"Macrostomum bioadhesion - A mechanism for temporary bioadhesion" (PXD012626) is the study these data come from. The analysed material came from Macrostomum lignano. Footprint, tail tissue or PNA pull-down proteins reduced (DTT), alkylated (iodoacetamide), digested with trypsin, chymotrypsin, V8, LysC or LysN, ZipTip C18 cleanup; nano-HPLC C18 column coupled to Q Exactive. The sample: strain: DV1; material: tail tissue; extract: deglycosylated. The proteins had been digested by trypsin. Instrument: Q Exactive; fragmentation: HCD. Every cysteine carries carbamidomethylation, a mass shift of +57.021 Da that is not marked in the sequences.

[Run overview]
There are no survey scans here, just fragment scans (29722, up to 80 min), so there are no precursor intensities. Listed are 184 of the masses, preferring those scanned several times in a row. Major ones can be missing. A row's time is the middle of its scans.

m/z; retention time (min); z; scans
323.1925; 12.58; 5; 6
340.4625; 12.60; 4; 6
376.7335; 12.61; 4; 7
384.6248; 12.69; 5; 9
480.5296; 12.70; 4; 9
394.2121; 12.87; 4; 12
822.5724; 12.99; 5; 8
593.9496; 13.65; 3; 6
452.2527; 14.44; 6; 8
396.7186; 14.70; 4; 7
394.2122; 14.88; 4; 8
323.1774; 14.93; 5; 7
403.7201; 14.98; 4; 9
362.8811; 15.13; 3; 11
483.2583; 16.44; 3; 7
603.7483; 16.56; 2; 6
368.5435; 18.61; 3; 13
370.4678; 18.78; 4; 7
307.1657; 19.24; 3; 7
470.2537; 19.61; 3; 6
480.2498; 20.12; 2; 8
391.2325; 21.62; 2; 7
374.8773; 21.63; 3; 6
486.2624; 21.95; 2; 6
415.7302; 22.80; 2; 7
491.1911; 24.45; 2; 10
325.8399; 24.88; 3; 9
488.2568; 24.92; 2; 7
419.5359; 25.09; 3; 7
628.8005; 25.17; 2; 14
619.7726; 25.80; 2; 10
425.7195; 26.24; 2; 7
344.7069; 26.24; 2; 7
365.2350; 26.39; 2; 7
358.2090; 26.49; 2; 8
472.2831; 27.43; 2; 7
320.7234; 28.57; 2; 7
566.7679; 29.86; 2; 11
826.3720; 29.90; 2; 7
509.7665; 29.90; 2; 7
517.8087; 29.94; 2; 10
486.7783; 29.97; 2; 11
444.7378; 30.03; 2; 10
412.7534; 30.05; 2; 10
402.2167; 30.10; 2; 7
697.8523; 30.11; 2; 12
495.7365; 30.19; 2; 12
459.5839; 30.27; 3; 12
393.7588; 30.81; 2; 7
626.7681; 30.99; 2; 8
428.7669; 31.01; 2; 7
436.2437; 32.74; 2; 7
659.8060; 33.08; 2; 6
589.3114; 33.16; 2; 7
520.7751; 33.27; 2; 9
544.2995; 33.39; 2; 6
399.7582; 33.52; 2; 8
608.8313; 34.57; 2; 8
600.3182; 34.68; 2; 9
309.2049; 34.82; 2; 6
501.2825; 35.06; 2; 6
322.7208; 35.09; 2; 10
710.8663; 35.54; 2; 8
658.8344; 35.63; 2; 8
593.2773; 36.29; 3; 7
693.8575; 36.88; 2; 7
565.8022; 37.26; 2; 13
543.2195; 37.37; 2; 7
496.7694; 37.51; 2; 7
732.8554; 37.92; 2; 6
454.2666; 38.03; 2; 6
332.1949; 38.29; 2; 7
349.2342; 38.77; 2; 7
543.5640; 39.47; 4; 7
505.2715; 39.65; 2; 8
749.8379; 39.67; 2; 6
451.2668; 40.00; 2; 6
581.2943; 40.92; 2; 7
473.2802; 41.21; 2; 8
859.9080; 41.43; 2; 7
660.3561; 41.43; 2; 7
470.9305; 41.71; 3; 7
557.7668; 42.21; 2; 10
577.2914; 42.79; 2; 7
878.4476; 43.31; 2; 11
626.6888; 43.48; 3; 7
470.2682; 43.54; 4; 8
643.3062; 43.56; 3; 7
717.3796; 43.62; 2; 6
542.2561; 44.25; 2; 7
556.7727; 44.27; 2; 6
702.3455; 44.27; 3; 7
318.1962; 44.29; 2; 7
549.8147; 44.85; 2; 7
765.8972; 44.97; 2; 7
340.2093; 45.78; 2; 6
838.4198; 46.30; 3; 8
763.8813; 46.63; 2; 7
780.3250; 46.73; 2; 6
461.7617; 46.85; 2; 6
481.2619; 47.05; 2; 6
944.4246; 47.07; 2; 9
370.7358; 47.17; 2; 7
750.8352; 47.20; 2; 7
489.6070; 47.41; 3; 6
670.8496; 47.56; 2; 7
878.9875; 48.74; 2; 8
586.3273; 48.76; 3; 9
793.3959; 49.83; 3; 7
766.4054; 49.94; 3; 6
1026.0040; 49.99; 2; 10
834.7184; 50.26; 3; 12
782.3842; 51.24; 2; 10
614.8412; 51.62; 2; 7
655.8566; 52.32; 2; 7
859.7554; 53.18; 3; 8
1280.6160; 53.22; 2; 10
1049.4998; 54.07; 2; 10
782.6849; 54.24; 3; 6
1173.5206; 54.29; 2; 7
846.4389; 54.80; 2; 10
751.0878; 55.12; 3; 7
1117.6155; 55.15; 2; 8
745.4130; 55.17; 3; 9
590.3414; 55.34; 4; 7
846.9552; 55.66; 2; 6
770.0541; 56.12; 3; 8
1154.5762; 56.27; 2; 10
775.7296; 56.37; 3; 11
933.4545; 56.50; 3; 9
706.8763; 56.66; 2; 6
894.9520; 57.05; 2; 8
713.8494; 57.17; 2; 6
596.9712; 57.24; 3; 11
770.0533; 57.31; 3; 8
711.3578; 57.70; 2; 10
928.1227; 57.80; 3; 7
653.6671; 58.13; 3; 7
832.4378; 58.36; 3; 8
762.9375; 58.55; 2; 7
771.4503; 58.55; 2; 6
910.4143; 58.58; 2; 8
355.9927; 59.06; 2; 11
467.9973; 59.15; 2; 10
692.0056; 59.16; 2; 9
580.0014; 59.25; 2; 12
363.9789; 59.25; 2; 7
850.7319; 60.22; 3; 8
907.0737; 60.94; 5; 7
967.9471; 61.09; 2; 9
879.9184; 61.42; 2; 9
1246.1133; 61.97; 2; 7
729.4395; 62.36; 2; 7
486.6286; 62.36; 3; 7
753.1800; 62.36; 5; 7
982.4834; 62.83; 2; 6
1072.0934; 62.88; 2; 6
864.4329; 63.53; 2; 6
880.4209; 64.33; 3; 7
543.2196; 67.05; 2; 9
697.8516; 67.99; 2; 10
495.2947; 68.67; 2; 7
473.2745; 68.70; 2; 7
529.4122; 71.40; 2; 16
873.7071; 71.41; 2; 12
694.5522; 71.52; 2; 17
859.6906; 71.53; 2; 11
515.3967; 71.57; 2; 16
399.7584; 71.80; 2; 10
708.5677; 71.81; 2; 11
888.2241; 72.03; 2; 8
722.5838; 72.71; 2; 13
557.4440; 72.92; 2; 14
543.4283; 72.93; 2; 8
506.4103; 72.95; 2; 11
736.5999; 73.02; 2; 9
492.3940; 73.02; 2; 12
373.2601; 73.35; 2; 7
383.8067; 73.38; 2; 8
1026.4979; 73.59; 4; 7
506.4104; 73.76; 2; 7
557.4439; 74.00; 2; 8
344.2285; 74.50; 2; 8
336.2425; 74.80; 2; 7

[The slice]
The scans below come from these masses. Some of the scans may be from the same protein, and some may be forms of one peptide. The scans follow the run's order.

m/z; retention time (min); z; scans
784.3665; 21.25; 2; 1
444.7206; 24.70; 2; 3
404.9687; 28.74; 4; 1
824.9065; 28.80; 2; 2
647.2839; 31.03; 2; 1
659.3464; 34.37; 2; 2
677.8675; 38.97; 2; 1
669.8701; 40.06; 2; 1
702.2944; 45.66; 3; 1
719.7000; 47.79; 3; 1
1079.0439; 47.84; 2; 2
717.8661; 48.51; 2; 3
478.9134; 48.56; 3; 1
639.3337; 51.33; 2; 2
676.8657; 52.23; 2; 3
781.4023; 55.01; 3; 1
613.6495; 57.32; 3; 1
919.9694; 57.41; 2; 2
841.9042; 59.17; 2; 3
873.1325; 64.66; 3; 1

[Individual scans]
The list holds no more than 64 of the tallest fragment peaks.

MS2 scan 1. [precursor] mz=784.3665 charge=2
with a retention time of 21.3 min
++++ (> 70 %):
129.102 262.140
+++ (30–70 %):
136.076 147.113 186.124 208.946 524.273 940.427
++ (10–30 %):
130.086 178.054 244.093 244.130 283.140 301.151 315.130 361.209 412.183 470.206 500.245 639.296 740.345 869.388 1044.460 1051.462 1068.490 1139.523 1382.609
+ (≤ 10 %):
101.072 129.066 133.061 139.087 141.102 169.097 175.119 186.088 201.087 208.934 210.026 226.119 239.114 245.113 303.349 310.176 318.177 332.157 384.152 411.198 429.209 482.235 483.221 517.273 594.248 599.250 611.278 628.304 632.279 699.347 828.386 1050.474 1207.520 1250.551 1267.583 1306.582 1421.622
Peptide call: GKDQAQAETDYVDK 99%
Interpreted peaks: 101.072 imm(Q) | 129.102 y1-H2O | 130.086 y1-NH3 | 136.076 imm(Y) | 147.113 y1 | 169.097 b2-NH3 | 186.124 b2 | 201.087 int. AE | 244.093 int. DQ | 244.130 y2-H2O | 245.113 y2-NH3 | 262.140 y2 | 283.140 b3-H2O | 301.151 b3 | 315.130 int. DQA | 361.209 y3 | 411.198 b4-H2O | 412.183 b4-NH3 | 429.209 b4 | 482.235 b5-H2O | 483.221 b5-NH3 | 500.245 b5 | 524.273 y4 | 611.278 b6-NH3 | 628.304 b6 | 639.296 y5 | 699.347 b7 | 740.345 y6 | 828.386 b8 | 869.388 y7 | 940.427 y8 | 1044.460 b10 | 1050.474 y9-H2O | 1051.462 y9-NH3 | 1068.490 y9 | 1139.523 y10 | 1207.520 b11 | 1250.551 y11-NH3 | 1267.583 y11 | 1306.582 b12 | 1382.609 y12 | 1421.622 b13

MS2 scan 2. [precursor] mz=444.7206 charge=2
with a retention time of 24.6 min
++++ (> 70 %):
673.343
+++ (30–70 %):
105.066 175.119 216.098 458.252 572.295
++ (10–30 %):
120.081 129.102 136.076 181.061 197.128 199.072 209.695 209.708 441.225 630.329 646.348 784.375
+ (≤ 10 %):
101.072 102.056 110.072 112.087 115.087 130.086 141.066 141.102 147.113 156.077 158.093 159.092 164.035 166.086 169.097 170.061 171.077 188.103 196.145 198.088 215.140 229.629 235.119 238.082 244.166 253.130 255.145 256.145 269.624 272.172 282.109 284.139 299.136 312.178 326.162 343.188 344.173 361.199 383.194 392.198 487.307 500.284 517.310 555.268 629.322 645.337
Peptide call: SQTNPWR 99%
Interpreted peaks: 101.072 imm(Q) | 112.087 imm(R-NH3) | 158.093 y1-NH3 | 159.092 imm(W) | 175.119 y1 | 188.103 a2 | 198.088 b2-H2O | 199.072 b2-NH3 | 216.098 b2 | 256.145 int. PW-CO | 284.139 int. PW | 299.136 b3-H2O | 343.188 y2-H2O | 344.173 y2-NH3 | 361.199 y2 | 392.198 y6-H2O++ | 441.225 y3-NH3 | 458.252 y3 | 555.268 y4-NH3 | 572.295 y4 | 673.343 y5 | 784.375 y6-NH3

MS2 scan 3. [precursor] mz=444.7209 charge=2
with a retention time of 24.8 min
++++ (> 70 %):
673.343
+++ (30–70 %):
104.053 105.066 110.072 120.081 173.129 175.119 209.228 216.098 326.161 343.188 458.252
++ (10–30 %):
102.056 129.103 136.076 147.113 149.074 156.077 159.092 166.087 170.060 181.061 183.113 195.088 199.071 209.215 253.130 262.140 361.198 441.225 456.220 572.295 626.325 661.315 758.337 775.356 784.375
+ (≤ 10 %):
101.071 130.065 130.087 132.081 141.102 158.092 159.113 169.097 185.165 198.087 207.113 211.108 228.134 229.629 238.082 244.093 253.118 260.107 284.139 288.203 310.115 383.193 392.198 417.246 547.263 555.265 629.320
The same precursor as scan 2 and at about the same time. Shared peaks include that scan's b2, y1, y2, y3, y4 and y5.
Peptide call: SQTNPWR 99%
Interpreted peaks: 101.071 imm(Q) | 158.092 y1-NH3 | 159.092 imm(W) | 175.119 y1 | 198.087 b2-H2O | 199.071 b2-NH3 | 216.098 b2 | 343.188 y2-H2O | 361.198 y2 | 392.198 y6-H2O++ | 441.225 y3-NH3 | 458.252 y3 | 555.265 y4-NH3 | 572.295 y4 | 673.343 y5 | 784.375 y6-NH3

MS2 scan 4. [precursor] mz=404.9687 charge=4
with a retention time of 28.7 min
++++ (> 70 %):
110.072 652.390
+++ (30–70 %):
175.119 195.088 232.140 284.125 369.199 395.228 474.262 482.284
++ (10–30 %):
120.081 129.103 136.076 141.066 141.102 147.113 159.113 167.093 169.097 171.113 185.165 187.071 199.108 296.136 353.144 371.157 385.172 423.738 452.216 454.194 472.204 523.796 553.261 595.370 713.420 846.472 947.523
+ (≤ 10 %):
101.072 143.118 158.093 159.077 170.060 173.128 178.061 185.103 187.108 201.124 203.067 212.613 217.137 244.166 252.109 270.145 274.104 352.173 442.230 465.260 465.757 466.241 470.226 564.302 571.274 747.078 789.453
Peptide call: TPADSVVTGHGLIHGR 99%
Interpreted peaks: 110.072 imm(H) | 141.066 int. TG-H2O | 141.102 int. PA-CO | 158.093 y1-NH3 | 159.077 int. TG | 159.113 int. SV-CO | 167.093 int. GH-CO | 169.097 int. PA | 171.113 a2 | 173.128 int. VT-CO | 175.119 y1 | 185.103 y3++ | 187.071 int. AD | 187.108 int. SV | 195.088 int. GH | 199.108 b2 | 201.124 int. VT | 203.067 int. DS | 232.140 y2 | 252.109 int. GHG | 270.145 b3 | 274.104 int. ADS | 284.125 int. PAD | 296.136 int. TGH | 352.173 y3-NH3 | 369.199 y3 | 371.157 int. PADS | 385.172 b4 | 395.228 y7++ | 423.738 y8++ | 454.194 b5-H2O | 465.260 y4-NH3 | 470.226 int. PADSV | 472.204 b5 | 474.262 y9++ | 482.284 y4 | 523.796 y10++ | 553.261 b6-H2O | 571.274 b6 | 595.370 y5 | 652.390 y6 | 789.453 y7 | 846.472 y8 | 947.523 y9

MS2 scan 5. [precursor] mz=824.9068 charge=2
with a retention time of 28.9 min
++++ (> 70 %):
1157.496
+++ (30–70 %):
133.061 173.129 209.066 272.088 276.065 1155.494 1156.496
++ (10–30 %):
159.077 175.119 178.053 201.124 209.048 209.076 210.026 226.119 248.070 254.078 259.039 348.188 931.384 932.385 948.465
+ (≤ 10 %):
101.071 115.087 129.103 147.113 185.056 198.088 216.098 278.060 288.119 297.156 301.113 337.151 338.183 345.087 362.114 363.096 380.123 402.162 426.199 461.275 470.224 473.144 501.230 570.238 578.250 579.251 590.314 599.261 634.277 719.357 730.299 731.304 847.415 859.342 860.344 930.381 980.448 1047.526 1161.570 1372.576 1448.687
Peptide call: TVTGENVTQEELGGSK 99%
Interpreted peaks: 101.071 imm(Q) | 129.103 y1-H2O | 147.113 y1 | 173.129 a2 | 201.124 b2 | 348.188 y4 | 461.275 y5 | 470.224 b5-H2O | 590.314 y6 | 719.357 y7 | 847.415 y8 | 948.465 y9 | 1047.526 y10 | 1161.570 y11 | 1448.687 y14
Further peaks fit a co-eluting peptide: DCSQPQAEMTCYR/2 at m/z 823.33, with 175.119 y1 | 276.065 b2 | 338.183 y2 | 363.096 b3 | 599.261 y4 | 730.299 y5 | 859.342 y6 | 930.381 y7 | 1155.494 y9

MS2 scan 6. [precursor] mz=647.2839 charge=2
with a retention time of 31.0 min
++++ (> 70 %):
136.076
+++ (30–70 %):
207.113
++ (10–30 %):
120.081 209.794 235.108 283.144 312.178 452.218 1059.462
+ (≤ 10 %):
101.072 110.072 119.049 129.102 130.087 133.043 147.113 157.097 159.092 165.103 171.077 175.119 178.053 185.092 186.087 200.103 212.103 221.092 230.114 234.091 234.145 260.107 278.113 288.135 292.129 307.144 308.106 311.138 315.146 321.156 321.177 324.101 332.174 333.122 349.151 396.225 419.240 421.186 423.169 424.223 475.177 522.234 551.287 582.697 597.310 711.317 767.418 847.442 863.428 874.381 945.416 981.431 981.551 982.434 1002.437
Peptide call: AYGGAYCVMSSK 99%
Interpreted peaks: 129.102 y1-H2O | 130.087 y1-NH3 | 133.043 imm(C(cam)) | 136.076 imm(Y) | 147.113 y1 | 186.087 int. GGA | 207.113 a2 | 221.092 int. YG | 234.145 y2 | 235.108 b2 | 260.107 int. CV | 278.113 int. YGG | 292.129 b3 | 321.156 a4 | 321.177 y3 | 324.101 int. YC | 349.151 b4 | 423.169 int. YCV | 452.218 y4 | 551.287 y5 | 711.317 y6 | 874.381 y7 | 945.416 y8 | 1002.437 y9 | 1059.462 y10

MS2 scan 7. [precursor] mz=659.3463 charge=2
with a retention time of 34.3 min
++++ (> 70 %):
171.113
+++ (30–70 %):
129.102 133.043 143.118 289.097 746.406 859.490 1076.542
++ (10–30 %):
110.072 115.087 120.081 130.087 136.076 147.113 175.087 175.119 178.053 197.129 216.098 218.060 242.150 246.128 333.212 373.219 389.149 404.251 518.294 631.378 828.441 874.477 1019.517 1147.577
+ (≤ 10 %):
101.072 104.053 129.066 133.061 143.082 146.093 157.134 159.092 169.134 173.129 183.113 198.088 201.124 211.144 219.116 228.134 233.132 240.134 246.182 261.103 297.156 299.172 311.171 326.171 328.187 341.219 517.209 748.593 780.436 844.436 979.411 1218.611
Peptide call: VAAGCLDINASVK 99%
Interpreted peaks: 101.072 int. AG-CO | 115.087 int. AA-CO | 129.066 int. AG | 129.102 y1-H2O | 130.087 y1-NH3 | 133.043 imm(C(cam)) | 143.082 int. AA | 143.118 a2 | 147.113 y1 | 171.113 b2 | 218.060 int. GC | 228.134 int. IN | 242.150 b3 | 246.182 y2 | 289.097 int. AGC | 299.172 b4 | 333.212 y3 | 389.149 int. CLD | 404.251 y4 | 518.294 y5 | 631.378 y6 | 746.406 y7 | 859.490 y8 | 1019.517 y9 | 1076.542 y10 | 1147.577 y11 | 1218.611 y12

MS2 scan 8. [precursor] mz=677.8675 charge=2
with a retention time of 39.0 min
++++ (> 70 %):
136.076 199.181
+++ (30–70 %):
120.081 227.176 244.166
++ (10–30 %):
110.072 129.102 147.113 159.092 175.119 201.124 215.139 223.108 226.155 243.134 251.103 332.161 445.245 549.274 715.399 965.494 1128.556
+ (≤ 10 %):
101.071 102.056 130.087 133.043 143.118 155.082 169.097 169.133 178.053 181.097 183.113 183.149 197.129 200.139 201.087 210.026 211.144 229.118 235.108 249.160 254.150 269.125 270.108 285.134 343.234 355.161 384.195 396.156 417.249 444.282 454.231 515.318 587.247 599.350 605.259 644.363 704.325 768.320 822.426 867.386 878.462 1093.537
Peptide call: LIYSYAEATVPK 99%
Interpreted peaks: 102.056 imm(E) | 129.102 y1-H2O | 130.087 y1-NH3 | 136.076 imm(Y) | 147.113 y1 | 169.133 int. VP-CO | 183.113 int. TV-H2O | 197.129 int. VP | 199.181 a2 | 201.087 int. AE | 201.124 int. TV | 223.108 int. YS-CO | 226.155 y2-H2O | 227.176 b2 | 235.108 int. YA | 244.166 y2 | 251.103 int. YS | 343.234 y3 | 444.282 y4 | 515.318 y5 | 644.363 y6 | 715.399 y7 | 878.462 y8 | 965.494 y9 | 1128.556 y10

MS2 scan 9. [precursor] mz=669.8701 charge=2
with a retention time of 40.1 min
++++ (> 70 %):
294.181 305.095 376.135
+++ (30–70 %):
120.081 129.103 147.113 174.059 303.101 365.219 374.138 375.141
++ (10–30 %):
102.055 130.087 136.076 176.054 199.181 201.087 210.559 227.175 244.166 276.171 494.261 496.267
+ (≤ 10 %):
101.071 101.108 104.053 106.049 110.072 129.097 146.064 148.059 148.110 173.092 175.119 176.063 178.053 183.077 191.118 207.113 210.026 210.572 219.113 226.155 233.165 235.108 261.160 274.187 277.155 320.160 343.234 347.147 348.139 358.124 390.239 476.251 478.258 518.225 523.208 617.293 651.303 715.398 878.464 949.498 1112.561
Peptide call: LIYAYAEATVPK 99%
Interpreted peaks: 101.108 imm(K) | 102.055 imm(E) | 129.103 y1-H2O | 130.087 y1-NH3 | 136.076 imm(Y) | 147.113 y1 | 199.181 a2 | 226.155 y2-H2O | 227.175 b2 | 244.166 y2 | 343.234 y3 | 390.239 b3 | 715.398 y7 | 878.464 y8 | 949.498 y9 | 1112.561 y10

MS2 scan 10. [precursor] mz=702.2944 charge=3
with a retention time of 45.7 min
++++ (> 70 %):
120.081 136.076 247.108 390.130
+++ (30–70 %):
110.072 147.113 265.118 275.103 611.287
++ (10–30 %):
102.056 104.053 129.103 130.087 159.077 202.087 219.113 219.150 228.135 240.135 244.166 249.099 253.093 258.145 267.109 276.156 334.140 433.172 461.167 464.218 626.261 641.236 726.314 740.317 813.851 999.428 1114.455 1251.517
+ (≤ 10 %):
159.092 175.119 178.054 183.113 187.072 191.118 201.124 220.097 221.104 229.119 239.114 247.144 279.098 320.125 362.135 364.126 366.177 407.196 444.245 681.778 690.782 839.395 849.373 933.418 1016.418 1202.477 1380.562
Peptide call: EYDAFVEHDCIDFGMEK 99%
Interpreted peaks: 102.056 a1 | 104.053 imm(M) | 110.072 imm(H) | 120.081 imm(F) | 129.103 y1-H2O | 130.087 y1-NH3 | 136.076 imm(Y) | 147.113 y1 | 159.077 int. DA-CO | 187.072 int. DA | 191.118 int. AF-CO | 201.124 int. VE-CO | 219.113 int. AF | 219.150 int. FV-CO | 229.119 int. VE | 239.114 int. EH-CO | 247.144 int. FV | 249.099 int. EH-H2O | 253.093 int. HD | 258.145 y2-H2O | 265.118 a2 | 267.109 int. EH | 275.103 b2-H2O | 276.156 y2 | 279.098 int. YD | 320.125 int. DFG | 334.140 int. DAF | 366.177 int. VEH | 390.130 b3-H2O | 407.196 y3 | 461.167 b4-H2O | 464.218 y4 | 611.287 y5 | 626.261 y10++ | 681.778 y11-H2O++ | 690.782 y11++ | 726.314 y6 | 740.317 y12++ | 813.851 y13++ | 839.395 y7 | 849.373 y14++ | 999.428 y8 | 1114.455 y9 | 1251.517 y10 | 1380.562 y11

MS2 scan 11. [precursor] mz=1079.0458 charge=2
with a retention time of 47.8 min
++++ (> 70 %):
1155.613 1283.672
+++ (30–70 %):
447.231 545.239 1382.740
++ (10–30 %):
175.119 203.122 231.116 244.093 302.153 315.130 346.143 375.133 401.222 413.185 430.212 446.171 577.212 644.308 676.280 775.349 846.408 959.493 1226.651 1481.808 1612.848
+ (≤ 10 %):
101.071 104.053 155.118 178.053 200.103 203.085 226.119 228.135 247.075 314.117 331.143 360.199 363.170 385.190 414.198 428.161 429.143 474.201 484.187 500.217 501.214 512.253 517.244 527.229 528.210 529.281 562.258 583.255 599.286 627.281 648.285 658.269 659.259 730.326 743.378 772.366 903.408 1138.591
Peptide call: VMDQAMVVGAPVIGLNDSGGAR 99%
Interpreted peaks: 101.071 imm(Q) | 104.053 imm(M) | 175.119 y1 | 200.103 int. QA | 203.085 int. AM | 203.122 a2 | 226.119 int. GAP | 228.135 int. LN | 231.116 b2 | 244.093 int. DQ | 247.075 int. MD | 302.153 int. AMV | 315.130 int. DQA | 331.143 int. QAM | 346.143 b3 | 360.199 y4 | 375.133 int. MDQ | 401.222 int. AMVV | 430.212 int. QAMV | 446.171 int. MDQA | 447.231 y5 | 474.201 b4 | 517.244 a5 | 527.229 b5-H2O | 528.210 b5-NH3 | 545.239 b5 | 562.258 y6 | 648.285 a6 | 658.269 b6-H2O | 659.259 b6-NH3 | 676.280 b6 | 772.366 y8-NH3 | 775.349 b7 | 846.408 y9 | 959.493 y10 | 1138.591 y12-NH3 | 1155.613 y12 | 1226.651 y13 | 1283.672 y14 | 1382.740 y15 | 1612.848 y17

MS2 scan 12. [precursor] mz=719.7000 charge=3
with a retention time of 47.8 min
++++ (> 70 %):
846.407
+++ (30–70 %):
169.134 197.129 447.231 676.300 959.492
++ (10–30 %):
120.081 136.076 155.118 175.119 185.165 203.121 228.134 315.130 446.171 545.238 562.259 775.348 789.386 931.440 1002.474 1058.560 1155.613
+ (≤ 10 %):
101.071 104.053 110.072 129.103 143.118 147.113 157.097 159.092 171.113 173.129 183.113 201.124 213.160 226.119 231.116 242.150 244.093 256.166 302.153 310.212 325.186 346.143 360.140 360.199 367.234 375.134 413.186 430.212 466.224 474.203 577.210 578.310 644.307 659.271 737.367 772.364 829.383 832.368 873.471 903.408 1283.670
The same neutral mass as scan 11, at another charge and at about the same time. The peaks in common include scan 11's y1, y4, y5, y6, y9, y10, y12 and y14.
Peptide call: VMDQAMVVGAPVIGLNDSGGAR 99%
Interpreted peaks: 101.071 imm(Q) | 104.053 imm(M) | 129.103 int. VG-CO | 143.118 int. IG-CO | 157.097 int. VG | 169.134 int. PV-CO | 171.113 int. IG | 175.119 y1 | 185.165 int. VI-CO | 197.129 int. PV | 203.121 a2 | 213.160 int. VI | 226.119 int. GAP | 228.134 int. LN | 231.116 b2 | 244.093 int. DQ | 256.166 int. VVG | 302.153 int. AMV | 310.212 int. PVI | 315.130 int. DQA | 325.186 int. VGAP | 346.143 b3 | 360.199 y4 | 367.234 int. PVIG | 375.134 int. MDQ | 430.212 int. QAMV | 446.171 int. MDQA | 447.231 y5 | 474.203 b4 | 545.238 b5 | 562.259 y6 | 578.310 y12++ | 659.271 y7-NH3 | 676.300 y7 | 772.364 y8-NH3 | 775.348 b7 | 789.386 y8 | 829.383 y9-NH3 | 846.407 y9 | 931.440 b9 | 959.492 y10 | 1002.474 b10 | 1058.560 y11 | 1155.613 y12 | 1283.670 y14

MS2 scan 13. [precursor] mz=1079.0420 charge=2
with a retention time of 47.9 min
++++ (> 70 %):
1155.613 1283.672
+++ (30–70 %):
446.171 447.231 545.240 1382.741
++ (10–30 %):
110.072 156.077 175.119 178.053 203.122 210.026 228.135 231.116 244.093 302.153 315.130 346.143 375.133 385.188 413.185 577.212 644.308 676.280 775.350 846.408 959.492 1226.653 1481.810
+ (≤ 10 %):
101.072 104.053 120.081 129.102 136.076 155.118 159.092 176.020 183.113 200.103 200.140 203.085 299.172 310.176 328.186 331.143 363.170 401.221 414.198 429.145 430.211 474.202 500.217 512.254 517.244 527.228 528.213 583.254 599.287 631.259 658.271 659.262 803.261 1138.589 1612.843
Same precursor as scan 11 and at about the same time. Shared peaks include that scan's y5, y9, y10, y12, y13, y14, y15 and y17.
Peptide call: VMDQAMVVGAPVIGLNDSGGAR 99%
Interpreted peaks: 101.072 imm(Q) | 104.053 imm(M) | 175.119 y1 | 200.103 int. QA | 200.140 int. LN-CO | 203.085 int. AM | 203.122 a2 | 228.135 int. LN | 231.116 b2 | 244.093 int. DQ | 302.153 int. AMV | 315.130 int. DQA | 331.143 int. QAM | 346.143 b3 | 375.133 int. MDQ | 401.221 int. AMVV | 430.211 int. QAMV | 446.171 int. MDQA | 447.231 y5 | 474.202 b4 | 517.244 a5 | 527.228 b5-H2O | 528.213 b5-NH3 | 545.240 b5 | 658.271 b6-H2O | 676.280 b6 | 775.350 b7 | 846.408 y9 | 959.492 y10 | 1138.589 y12-NH3 | 1155.613 y12 | 1226.653 y13 | 1283.672 y14 | 1382.741 y15 | 1612.843 y17

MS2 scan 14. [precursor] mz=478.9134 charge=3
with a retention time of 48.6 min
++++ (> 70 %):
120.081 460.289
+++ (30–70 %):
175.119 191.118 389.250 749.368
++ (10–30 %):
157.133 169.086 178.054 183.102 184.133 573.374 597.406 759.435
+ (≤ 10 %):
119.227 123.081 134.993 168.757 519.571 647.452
Peptide call: AFENDVDALATLR 90%
Interpreted peaks: 120.081 imm(F) | 175.119 y1 | 191.118 a2 | 389.250 y3 | 460.289 y4 | 573.374 y5 | 759.435 y7

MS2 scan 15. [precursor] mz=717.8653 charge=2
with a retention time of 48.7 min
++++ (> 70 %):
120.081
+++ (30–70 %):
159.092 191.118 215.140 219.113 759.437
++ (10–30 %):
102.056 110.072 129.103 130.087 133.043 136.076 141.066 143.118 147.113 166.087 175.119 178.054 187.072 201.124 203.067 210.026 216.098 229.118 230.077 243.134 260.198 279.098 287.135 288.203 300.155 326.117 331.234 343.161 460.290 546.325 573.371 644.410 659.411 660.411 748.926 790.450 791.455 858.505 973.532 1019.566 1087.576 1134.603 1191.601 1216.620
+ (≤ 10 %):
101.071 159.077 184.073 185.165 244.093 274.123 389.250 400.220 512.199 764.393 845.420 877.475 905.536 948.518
The same neutral mass as scan 14, at another charge and at about the same time. Recurring here: scan 14's y1, y3, y4, y5 and y7.
Peptide call: AFENDVDALATLR 99%
Interpreted peaks: 102.056 imm(E) | 120.081 imm(F) | 175.119 y1 | 191.118 a2 | 219.113 b2 | 288.203 y2 | 300.155 int. DAL | 389.250 y3 | 460.290 y4 | 573.371 y5 | 644.410 y6 | 759.437 y7 | 858.505 y8 | 973.532 y9 | 1087.576 y10 | 1216.620 y11

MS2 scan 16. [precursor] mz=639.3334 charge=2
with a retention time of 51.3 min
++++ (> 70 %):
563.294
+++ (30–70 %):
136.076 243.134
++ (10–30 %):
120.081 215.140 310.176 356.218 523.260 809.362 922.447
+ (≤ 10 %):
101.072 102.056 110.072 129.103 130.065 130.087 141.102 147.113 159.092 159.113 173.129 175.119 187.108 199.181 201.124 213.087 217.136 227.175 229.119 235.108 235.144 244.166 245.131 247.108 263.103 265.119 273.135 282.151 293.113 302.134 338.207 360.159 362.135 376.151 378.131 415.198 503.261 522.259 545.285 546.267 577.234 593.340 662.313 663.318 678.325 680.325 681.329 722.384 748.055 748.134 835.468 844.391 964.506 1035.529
Peptide call: IELLMDPGSFR 99%
Interpreted peaks: 102.056 imm(E) | 120.081 imm(F) | 175.119 y1 | 199.181 int. LL-CO | 213.087 int. DP | 215.140 a2 | 217.136 int. LM-CO | 227.175 int. LL | 235.108 int. SF | 243.134 b2 | 245.131 int. LM | 282.151 y5++ | 338.207 b3-H2O | 356.218 b3 | 360.159 int. LMD | 545.285 y5-H2O | 546.267 y5-NH3 | 563.294 y5 | 678.325 y6 | 809.362 y7 | 922.447 y8 | 1035.529 y9

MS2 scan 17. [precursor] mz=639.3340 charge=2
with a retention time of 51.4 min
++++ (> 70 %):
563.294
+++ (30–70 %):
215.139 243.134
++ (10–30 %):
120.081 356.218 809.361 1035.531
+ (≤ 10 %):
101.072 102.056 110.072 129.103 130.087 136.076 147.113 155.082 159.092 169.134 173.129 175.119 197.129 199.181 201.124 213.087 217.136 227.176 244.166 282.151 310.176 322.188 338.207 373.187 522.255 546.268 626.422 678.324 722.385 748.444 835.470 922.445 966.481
The same precursor as scan 16 and at about the same time. The peaks in common include that scan's b3, y1, y5, y5++, y6, y7, y8 and y9.
Peptide call: IELLMDPGSFR 99%
Interpreted peaks: 102.056 imm(E) | 120.081 imm(F) | 155.082 int. PG | 175.119 y1 | 199.181 int. LL-CO | 213.087 int. DP | 215.139 a2 | 227.176 int. LL | 243.134 b2 | 282.151 y5++ | 322.188 y2 | 338.207 b3-H2O | 356.218 b3 | 546.268 y5-NH3 | 563.294 y5 | 678.324 y6 | 809.361 y7 | 922.445 y8 | 1035.531 y9

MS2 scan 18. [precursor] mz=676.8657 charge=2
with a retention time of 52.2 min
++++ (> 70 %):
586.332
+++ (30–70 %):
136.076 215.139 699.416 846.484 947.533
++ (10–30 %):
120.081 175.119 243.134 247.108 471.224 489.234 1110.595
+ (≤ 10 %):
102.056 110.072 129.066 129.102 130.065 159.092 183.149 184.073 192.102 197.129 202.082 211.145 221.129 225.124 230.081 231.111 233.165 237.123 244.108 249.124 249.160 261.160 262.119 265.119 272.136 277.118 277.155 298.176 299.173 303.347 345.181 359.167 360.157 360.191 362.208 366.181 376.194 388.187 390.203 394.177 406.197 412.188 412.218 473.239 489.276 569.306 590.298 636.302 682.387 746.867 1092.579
Peptide call: ELYTFLPLSNR 99%
Interpreted peaks: 102.056 a1 | 120.081 imm(F) | 136.076 imm(Y) | 175.119 y1 | 183.149 int. LP-CO | 184.073 int. SN-H2O | 202.082 int. SN | 211.145 int. LP | 215.139 a2 | 221.129 int. TF-CO | 225.124 b2-H2O | 231.111 int. TF-H2O | 233.165 int. FL-CO | 237.123 int. YT-CO | 243.134 b2 | 247.108 int. YT-H2O | 249.124 int. TF | 249.160 int. LY-CO | 261.160 int. FL | 265.119 int. YT | 272.136 y2-NH3 | 277.155 int. LY | 298.176 int. PLS | 359.167 y3-NH3 | 362.208 int. TFL | 376.194 y3 | 388.187 b3-H2O | 394.177 int. YTF-H2O | 406.197 b3 | 412.188 int. YTF | 412.218 int. PLSN | 489.234 b4-H2O | 489.276 y4 | 569.306 y5-NH3 | 586.332 y5 | 636.302 b5-H2O | 682.387 y6-NH3 | 699.416 y6 | 846.484 y7 | 947.533 y8 | 1092.579 y9-H2O | 1110.595 y9

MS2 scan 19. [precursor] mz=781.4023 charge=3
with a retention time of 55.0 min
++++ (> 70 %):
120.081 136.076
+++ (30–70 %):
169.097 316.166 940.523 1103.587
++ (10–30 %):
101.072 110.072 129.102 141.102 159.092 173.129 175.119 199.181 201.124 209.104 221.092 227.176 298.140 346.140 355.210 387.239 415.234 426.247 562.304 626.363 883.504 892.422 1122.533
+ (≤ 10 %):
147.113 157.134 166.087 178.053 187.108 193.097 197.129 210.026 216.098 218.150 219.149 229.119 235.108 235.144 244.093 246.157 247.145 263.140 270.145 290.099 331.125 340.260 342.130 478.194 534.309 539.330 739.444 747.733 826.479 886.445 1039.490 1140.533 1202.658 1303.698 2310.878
Peptide call: PAFVFSQDFTVYGGSLSLAHAK 99%
Interpreted peaks: 101.072 imm(Q) | 110.072 imm(H) | 120.081 imm(F) | 129.102 y1-H2O | 136.076 imm(Y) | 141.102 a2 | 147.113 y1 | 169.097 b2 | 193.097 int. YG-CO | 201.124 y2-NH3 | 209.104 int. AH | 216.098 int. SQ | 218.150 y2 | 219.149 int. FV-CO | 221.092 int. YG | 235.108 int. FS | 235.144 int. VY-CO | 244.093 int. QD | 247.145 int. FV | 263.140 int. VY | 316.166 b3 | 331.125 int. SQD | 355.210 y3 | 387.239 a4 | 415.234 b4 | 426.247 y4 | 478.194 int. FSQD | 534.309 a5 | 539.330 y5 | 562.304 b5 | 626.363 y6 | 739.444 y7 | 826.479 y8 | 883.504 y9 | 892.422 b8 | 940.523 y10 | 1039.490 b9 | 1103.587 y11 | 1122.533 b10-H2O | 1140.533 b10 | 1202.658 y12 | 1303.698 y13

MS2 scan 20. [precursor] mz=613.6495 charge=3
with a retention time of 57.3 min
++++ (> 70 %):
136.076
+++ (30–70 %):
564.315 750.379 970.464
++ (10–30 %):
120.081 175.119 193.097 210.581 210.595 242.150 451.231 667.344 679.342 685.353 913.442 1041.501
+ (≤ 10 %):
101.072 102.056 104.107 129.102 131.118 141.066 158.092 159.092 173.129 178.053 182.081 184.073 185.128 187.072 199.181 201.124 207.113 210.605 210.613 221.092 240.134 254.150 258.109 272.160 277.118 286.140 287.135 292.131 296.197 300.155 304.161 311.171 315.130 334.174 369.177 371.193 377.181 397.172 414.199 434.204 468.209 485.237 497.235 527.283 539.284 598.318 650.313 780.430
Peptide call: IQEGVASLAGYADIFER 99%
Interpreted peaks: 101.072 imm(Q) | 102.056 imm(E) | 120.081 imm(F) | 136.076 imm(Y) | 158.092 y1-NH3 | 173.129 int. SL-CO | 175.119 y1 | 185.128 int. LA | 187.072 int. EG | 193.097 int. GY-CO | 201.124 int. SL | 221.092 int. GY | 242.150 b2 | 254.150 int. ASL-H2O | 258.109 int. QE | 272.160 int. ASL | 277.118 int. FE | 286.140 int. EGV | 287.135 y2-NH3 | 292.131 int. AGY | 300.155 int. ADI | 304.161 y2 | 315.130 int. QEG | 371.193 b3 | 414.199 int. QEGV | 434.204 y3-NH3 | 451.231 y3 | 527.283 b5 | 564.315 y4 | 598.318 b6 | 667.344 b7-H2O | 679.342 y5 | 685.353 b7 | 750.379 y6 | 780.430 b8-H2O | 913.442 y7 | 970.464 y8 | 1041.501 y9

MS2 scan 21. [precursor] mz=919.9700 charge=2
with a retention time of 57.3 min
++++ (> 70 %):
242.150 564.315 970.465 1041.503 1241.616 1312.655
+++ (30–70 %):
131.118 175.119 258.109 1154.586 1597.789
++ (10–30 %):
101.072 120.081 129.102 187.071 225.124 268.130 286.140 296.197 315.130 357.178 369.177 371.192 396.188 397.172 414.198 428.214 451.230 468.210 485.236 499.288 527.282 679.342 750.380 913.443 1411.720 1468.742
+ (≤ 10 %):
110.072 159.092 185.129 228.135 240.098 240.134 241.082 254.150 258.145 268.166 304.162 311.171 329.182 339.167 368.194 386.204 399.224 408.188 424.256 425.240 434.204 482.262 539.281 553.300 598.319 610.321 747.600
Same neutral mass as scan 20, in a different charge state and at about the same time. The peaks in common include scan 20's y2, y3, y4, y5, y6, y7, y8 and y9.
Peptide call: IQEGVASLAGYADIFER 99%
Interpreted peaks: 101.072 imm(Q) | 120.081 imm(F) | 175.119 y1 | 185.129 int. LA | 187.071 int. EG | 225.124 b2-NH3 | 228.135 int. GVA | 240.098 int. QE-H2O | 240.134 int. VAS-H2O | 242.150 b2 | 258.109 int. QE | 258.145 int. VAS | 268.130 int. EGV-H2O | 286.140 int. EGV | 304.162 y2 | 315.130 int. QEG | 329.182 int. SLAG | 357.178 int. EGVA | 371.192 b3 | 414.198 int. QEGV | 428.214 b4 | 434.204 y3-NH3 | 451.230 y3 | 499.288 a5 | 527.282 b5 | 564.315 y4 | 598.319 b6 | 679.342 y5 | 750.380 y6 | 913.443 y7 | 970.465 y8 | 1041.503 y9 | 1154.586 y10 | 1241.616 y11 | 1312.655 y12 | 1411.720 y13 | 1468.742 y14 | 1597.789 y15

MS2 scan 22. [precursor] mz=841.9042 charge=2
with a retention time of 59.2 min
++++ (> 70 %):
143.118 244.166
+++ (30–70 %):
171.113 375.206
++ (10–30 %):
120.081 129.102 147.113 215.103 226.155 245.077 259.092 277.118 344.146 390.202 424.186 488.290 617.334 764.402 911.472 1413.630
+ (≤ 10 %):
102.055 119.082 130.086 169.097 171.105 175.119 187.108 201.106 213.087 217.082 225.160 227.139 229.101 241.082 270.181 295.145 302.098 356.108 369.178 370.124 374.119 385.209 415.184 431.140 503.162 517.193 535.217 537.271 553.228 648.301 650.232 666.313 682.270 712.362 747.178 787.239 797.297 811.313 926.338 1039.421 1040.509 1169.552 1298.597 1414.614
Peptide call: GIVDEEEFFEIMPK 99%
Interpreted peaks: 102.055 imm(E) | 120.081 imm(F) | 129.102 y1-H2O | 130.086 y1-NH3 | 143.118 a2 | 147.113 y1 | 171.113 b2 | 187.108 int. VD-CO | 201.106 int. MP-CO | 215.103 int. VD | 217.082 int. DE-CO | 226.155 y2-H2O | 227.139 y2-NH3 | 229.101 int. MP | 241.082 int. EE-H2O | 244.166 y2 | 245.077 int. DE | 259.092 int. EE | 270.181 b3 | 277.118 int. EF | 295.145 int. FF | 344.146 int. VDE | 356.108 int. DEE-H2O | 374.119 int. DEE | 375.206 y3 | 385.209 b4 | 390.202 int. FEI | 424.186 int. EFF | 488.290 y4 | 503.162 int. DEEE | 537.271 int. FFEI | 553.228 int. EEFF | 617.334 y5 | 764.402 y6 | 911.472 y7 | 1040.509 y8 | 1169.552 y9 | 1298.597 y10 | 1413.630 y11

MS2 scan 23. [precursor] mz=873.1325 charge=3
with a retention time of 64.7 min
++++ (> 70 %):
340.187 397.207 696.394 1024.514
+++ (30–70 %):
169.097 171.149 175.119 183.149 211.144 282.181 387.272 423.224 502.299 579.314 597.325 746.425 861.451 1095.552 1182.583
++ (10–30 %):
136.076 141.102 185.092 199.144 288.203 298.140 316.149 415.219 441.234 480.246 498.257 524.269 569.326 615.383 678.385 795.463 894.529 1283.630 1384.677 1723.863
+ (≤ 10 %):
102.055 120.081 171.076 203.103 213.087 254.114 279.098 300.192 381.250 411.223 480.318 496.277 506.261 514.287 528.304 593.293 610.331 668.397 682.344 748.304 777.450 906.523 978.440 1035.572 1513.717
Peptide call: VVPALDTVVPLETTSAYDMLDVIR 99%
Interpreted peaks: 102.055 imm(E) | 136.076 imm(Y) | 141.102 int. PA-CO | 169.097 int. PA | 171.149 a2 | 175.119 y1 | 183.149 int. PL-CO | 185.092 int. TT-H2O | 199.144 b2 | 203.103 int. TT | 211.144 int. PL | 279.098 int. YD | 282.181 int. PAL | 288.203 y2 | 298.140 int. DTV-H2O | 300.192 int. TVV | 316.149 int. DTV | 340.187 int. PLE | 381.250 int. VPAL | 387.272 y3 | 397.207 int. PALD | 415.219 int. DTVV | 441.234 int. PLET | 480.318 b5 | 498.257 int. PALDT | 502.299 y4 | 597.325 int. PALDTV | 615.383 y5 | 668.397 a7 | 678.385 b7-H2O | 696.394 b7 | 746.425 y6 | 777.450 b8-H2O | 795.463 b8 | 861.451 y7 | 894.529 b9 | 1024.514 y8 | 1095.552 y9 | 1182.583 y10 | 1283.630 y11 | 1384.677 y12 | 1513.717 y13 | 1723.863 y15

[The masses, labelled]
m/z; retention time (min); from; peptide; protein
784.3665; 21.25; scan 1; GKDQAQAETDYVDK; Propionyl-CoA carboxylase beta chain, mitochondrial (A0A267E0L9)
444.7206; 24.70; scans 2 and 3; SQTNPWR; Propionyl-CoA carboxylase beta chain, mitochondrial (A0A267E0L9)
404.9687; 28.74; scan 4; TPADSVVTGHGLIHGR; Propionyl-CoA carboxylase beta chain, mitochondrial (A0A267E0L9)
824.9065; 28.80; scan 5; TVTGENVTQEELGGSK; Propionyl-CoA carboxylase beta chain, mitochondrial (A0A267E0L9)
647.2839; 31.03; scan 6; AYGGAYCVMSSK; Propionyl-CoA carboxylase beta chain, mitochondrial (A0A267E0L9)
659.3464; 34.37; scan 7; VAAGCLDINASVK; Propionyl-CoA carboxylase beta chain, mitochondrial (A0A267E0L9)
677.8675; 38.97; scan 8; LIYSYAEATVPK; a variant or close relative of Propionyl-CoA carboxylase beta chain, mitochondrial (A0A267E0L9)
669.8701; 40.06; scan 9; LIYAYAEATVPK; Propionyl-CoA carboxylase beta chain, mitochondrial (A0A267E0L9)
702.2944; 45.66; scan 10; EYDAFVEHDCIDFGMEK; Propionyl-CoA carboxylase beta chain, mitochondrial (A0A267E0L9)
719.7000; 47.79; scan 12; VMDQAMVVGAPVIGLNDSGGAR; Propionyl-CoA carboxylase beta chain, mitochondrial (A0A267E0L9)
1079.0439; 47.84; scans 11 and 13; VMDQAMVVGAPVIGLNDSGGAR; Propionyl-CoA carboxylase beta chain, mitochondrial (A0A267E0L9)
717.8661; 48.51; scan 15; AFENDVDALATLR; Propionyl-CoA carboxylase beta chain, mitochondrial (A0A267E0L9)
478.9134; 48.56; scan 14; AFENDVDALATLR; Propionyl-CoA carboxylase beta chain, mitochondrial (A0A267E0L9)
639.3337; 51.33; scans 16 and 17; IELLMDPGSFR; Propionyl-CoA carboxylase beta chain, mitochondrial (A0A267E0L9)
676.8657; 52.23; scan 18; ELYTFLPLSNR; Propionyl-CoA carboxylase beta chain, mitochondrial (A0A267E0L9)
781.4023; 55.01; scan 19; PAFVFSQDFTVYGGSLSLAHAK; Propionyl-CoA carboxylase beta chain, mitochondrial (A0A267E0L9)
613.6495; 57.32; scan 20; IQEGVASLAGYADIFER; Propionyl-CoA carboxylase beta chain, mitochondrial (A0A267E0L9)
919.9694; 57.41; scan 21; IQEGVASLAGYADIFER; Propionyl-CoA carboxylase beta chain, mitochondrial (A0A267E0L9)
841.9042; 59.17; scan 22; GIVDEEEFFEIMPK; Propionyl-CoA carboxylase beta chain, mitochondrial (A0A267E0L9)
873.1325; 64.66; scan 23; VVPALDTVVPLETTSAYDMLDVIR; Propionyl-CoA carboxylase beta chain, mitochondrial (A0A267E0L9)

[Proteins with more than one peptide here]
- Scans 1, 2, 3, 4, 5, 6, 7, 8, 9, 10, 11, 12, 13, 14, 15, 16, 17, 18, 19, 20, 21, 22 and 23: 17 peptides of Propionyl-CoA carboxylase beta chain, mitochondrial (BOX15_Mlig032628g2, A0A267E0L9) or of its close relatives.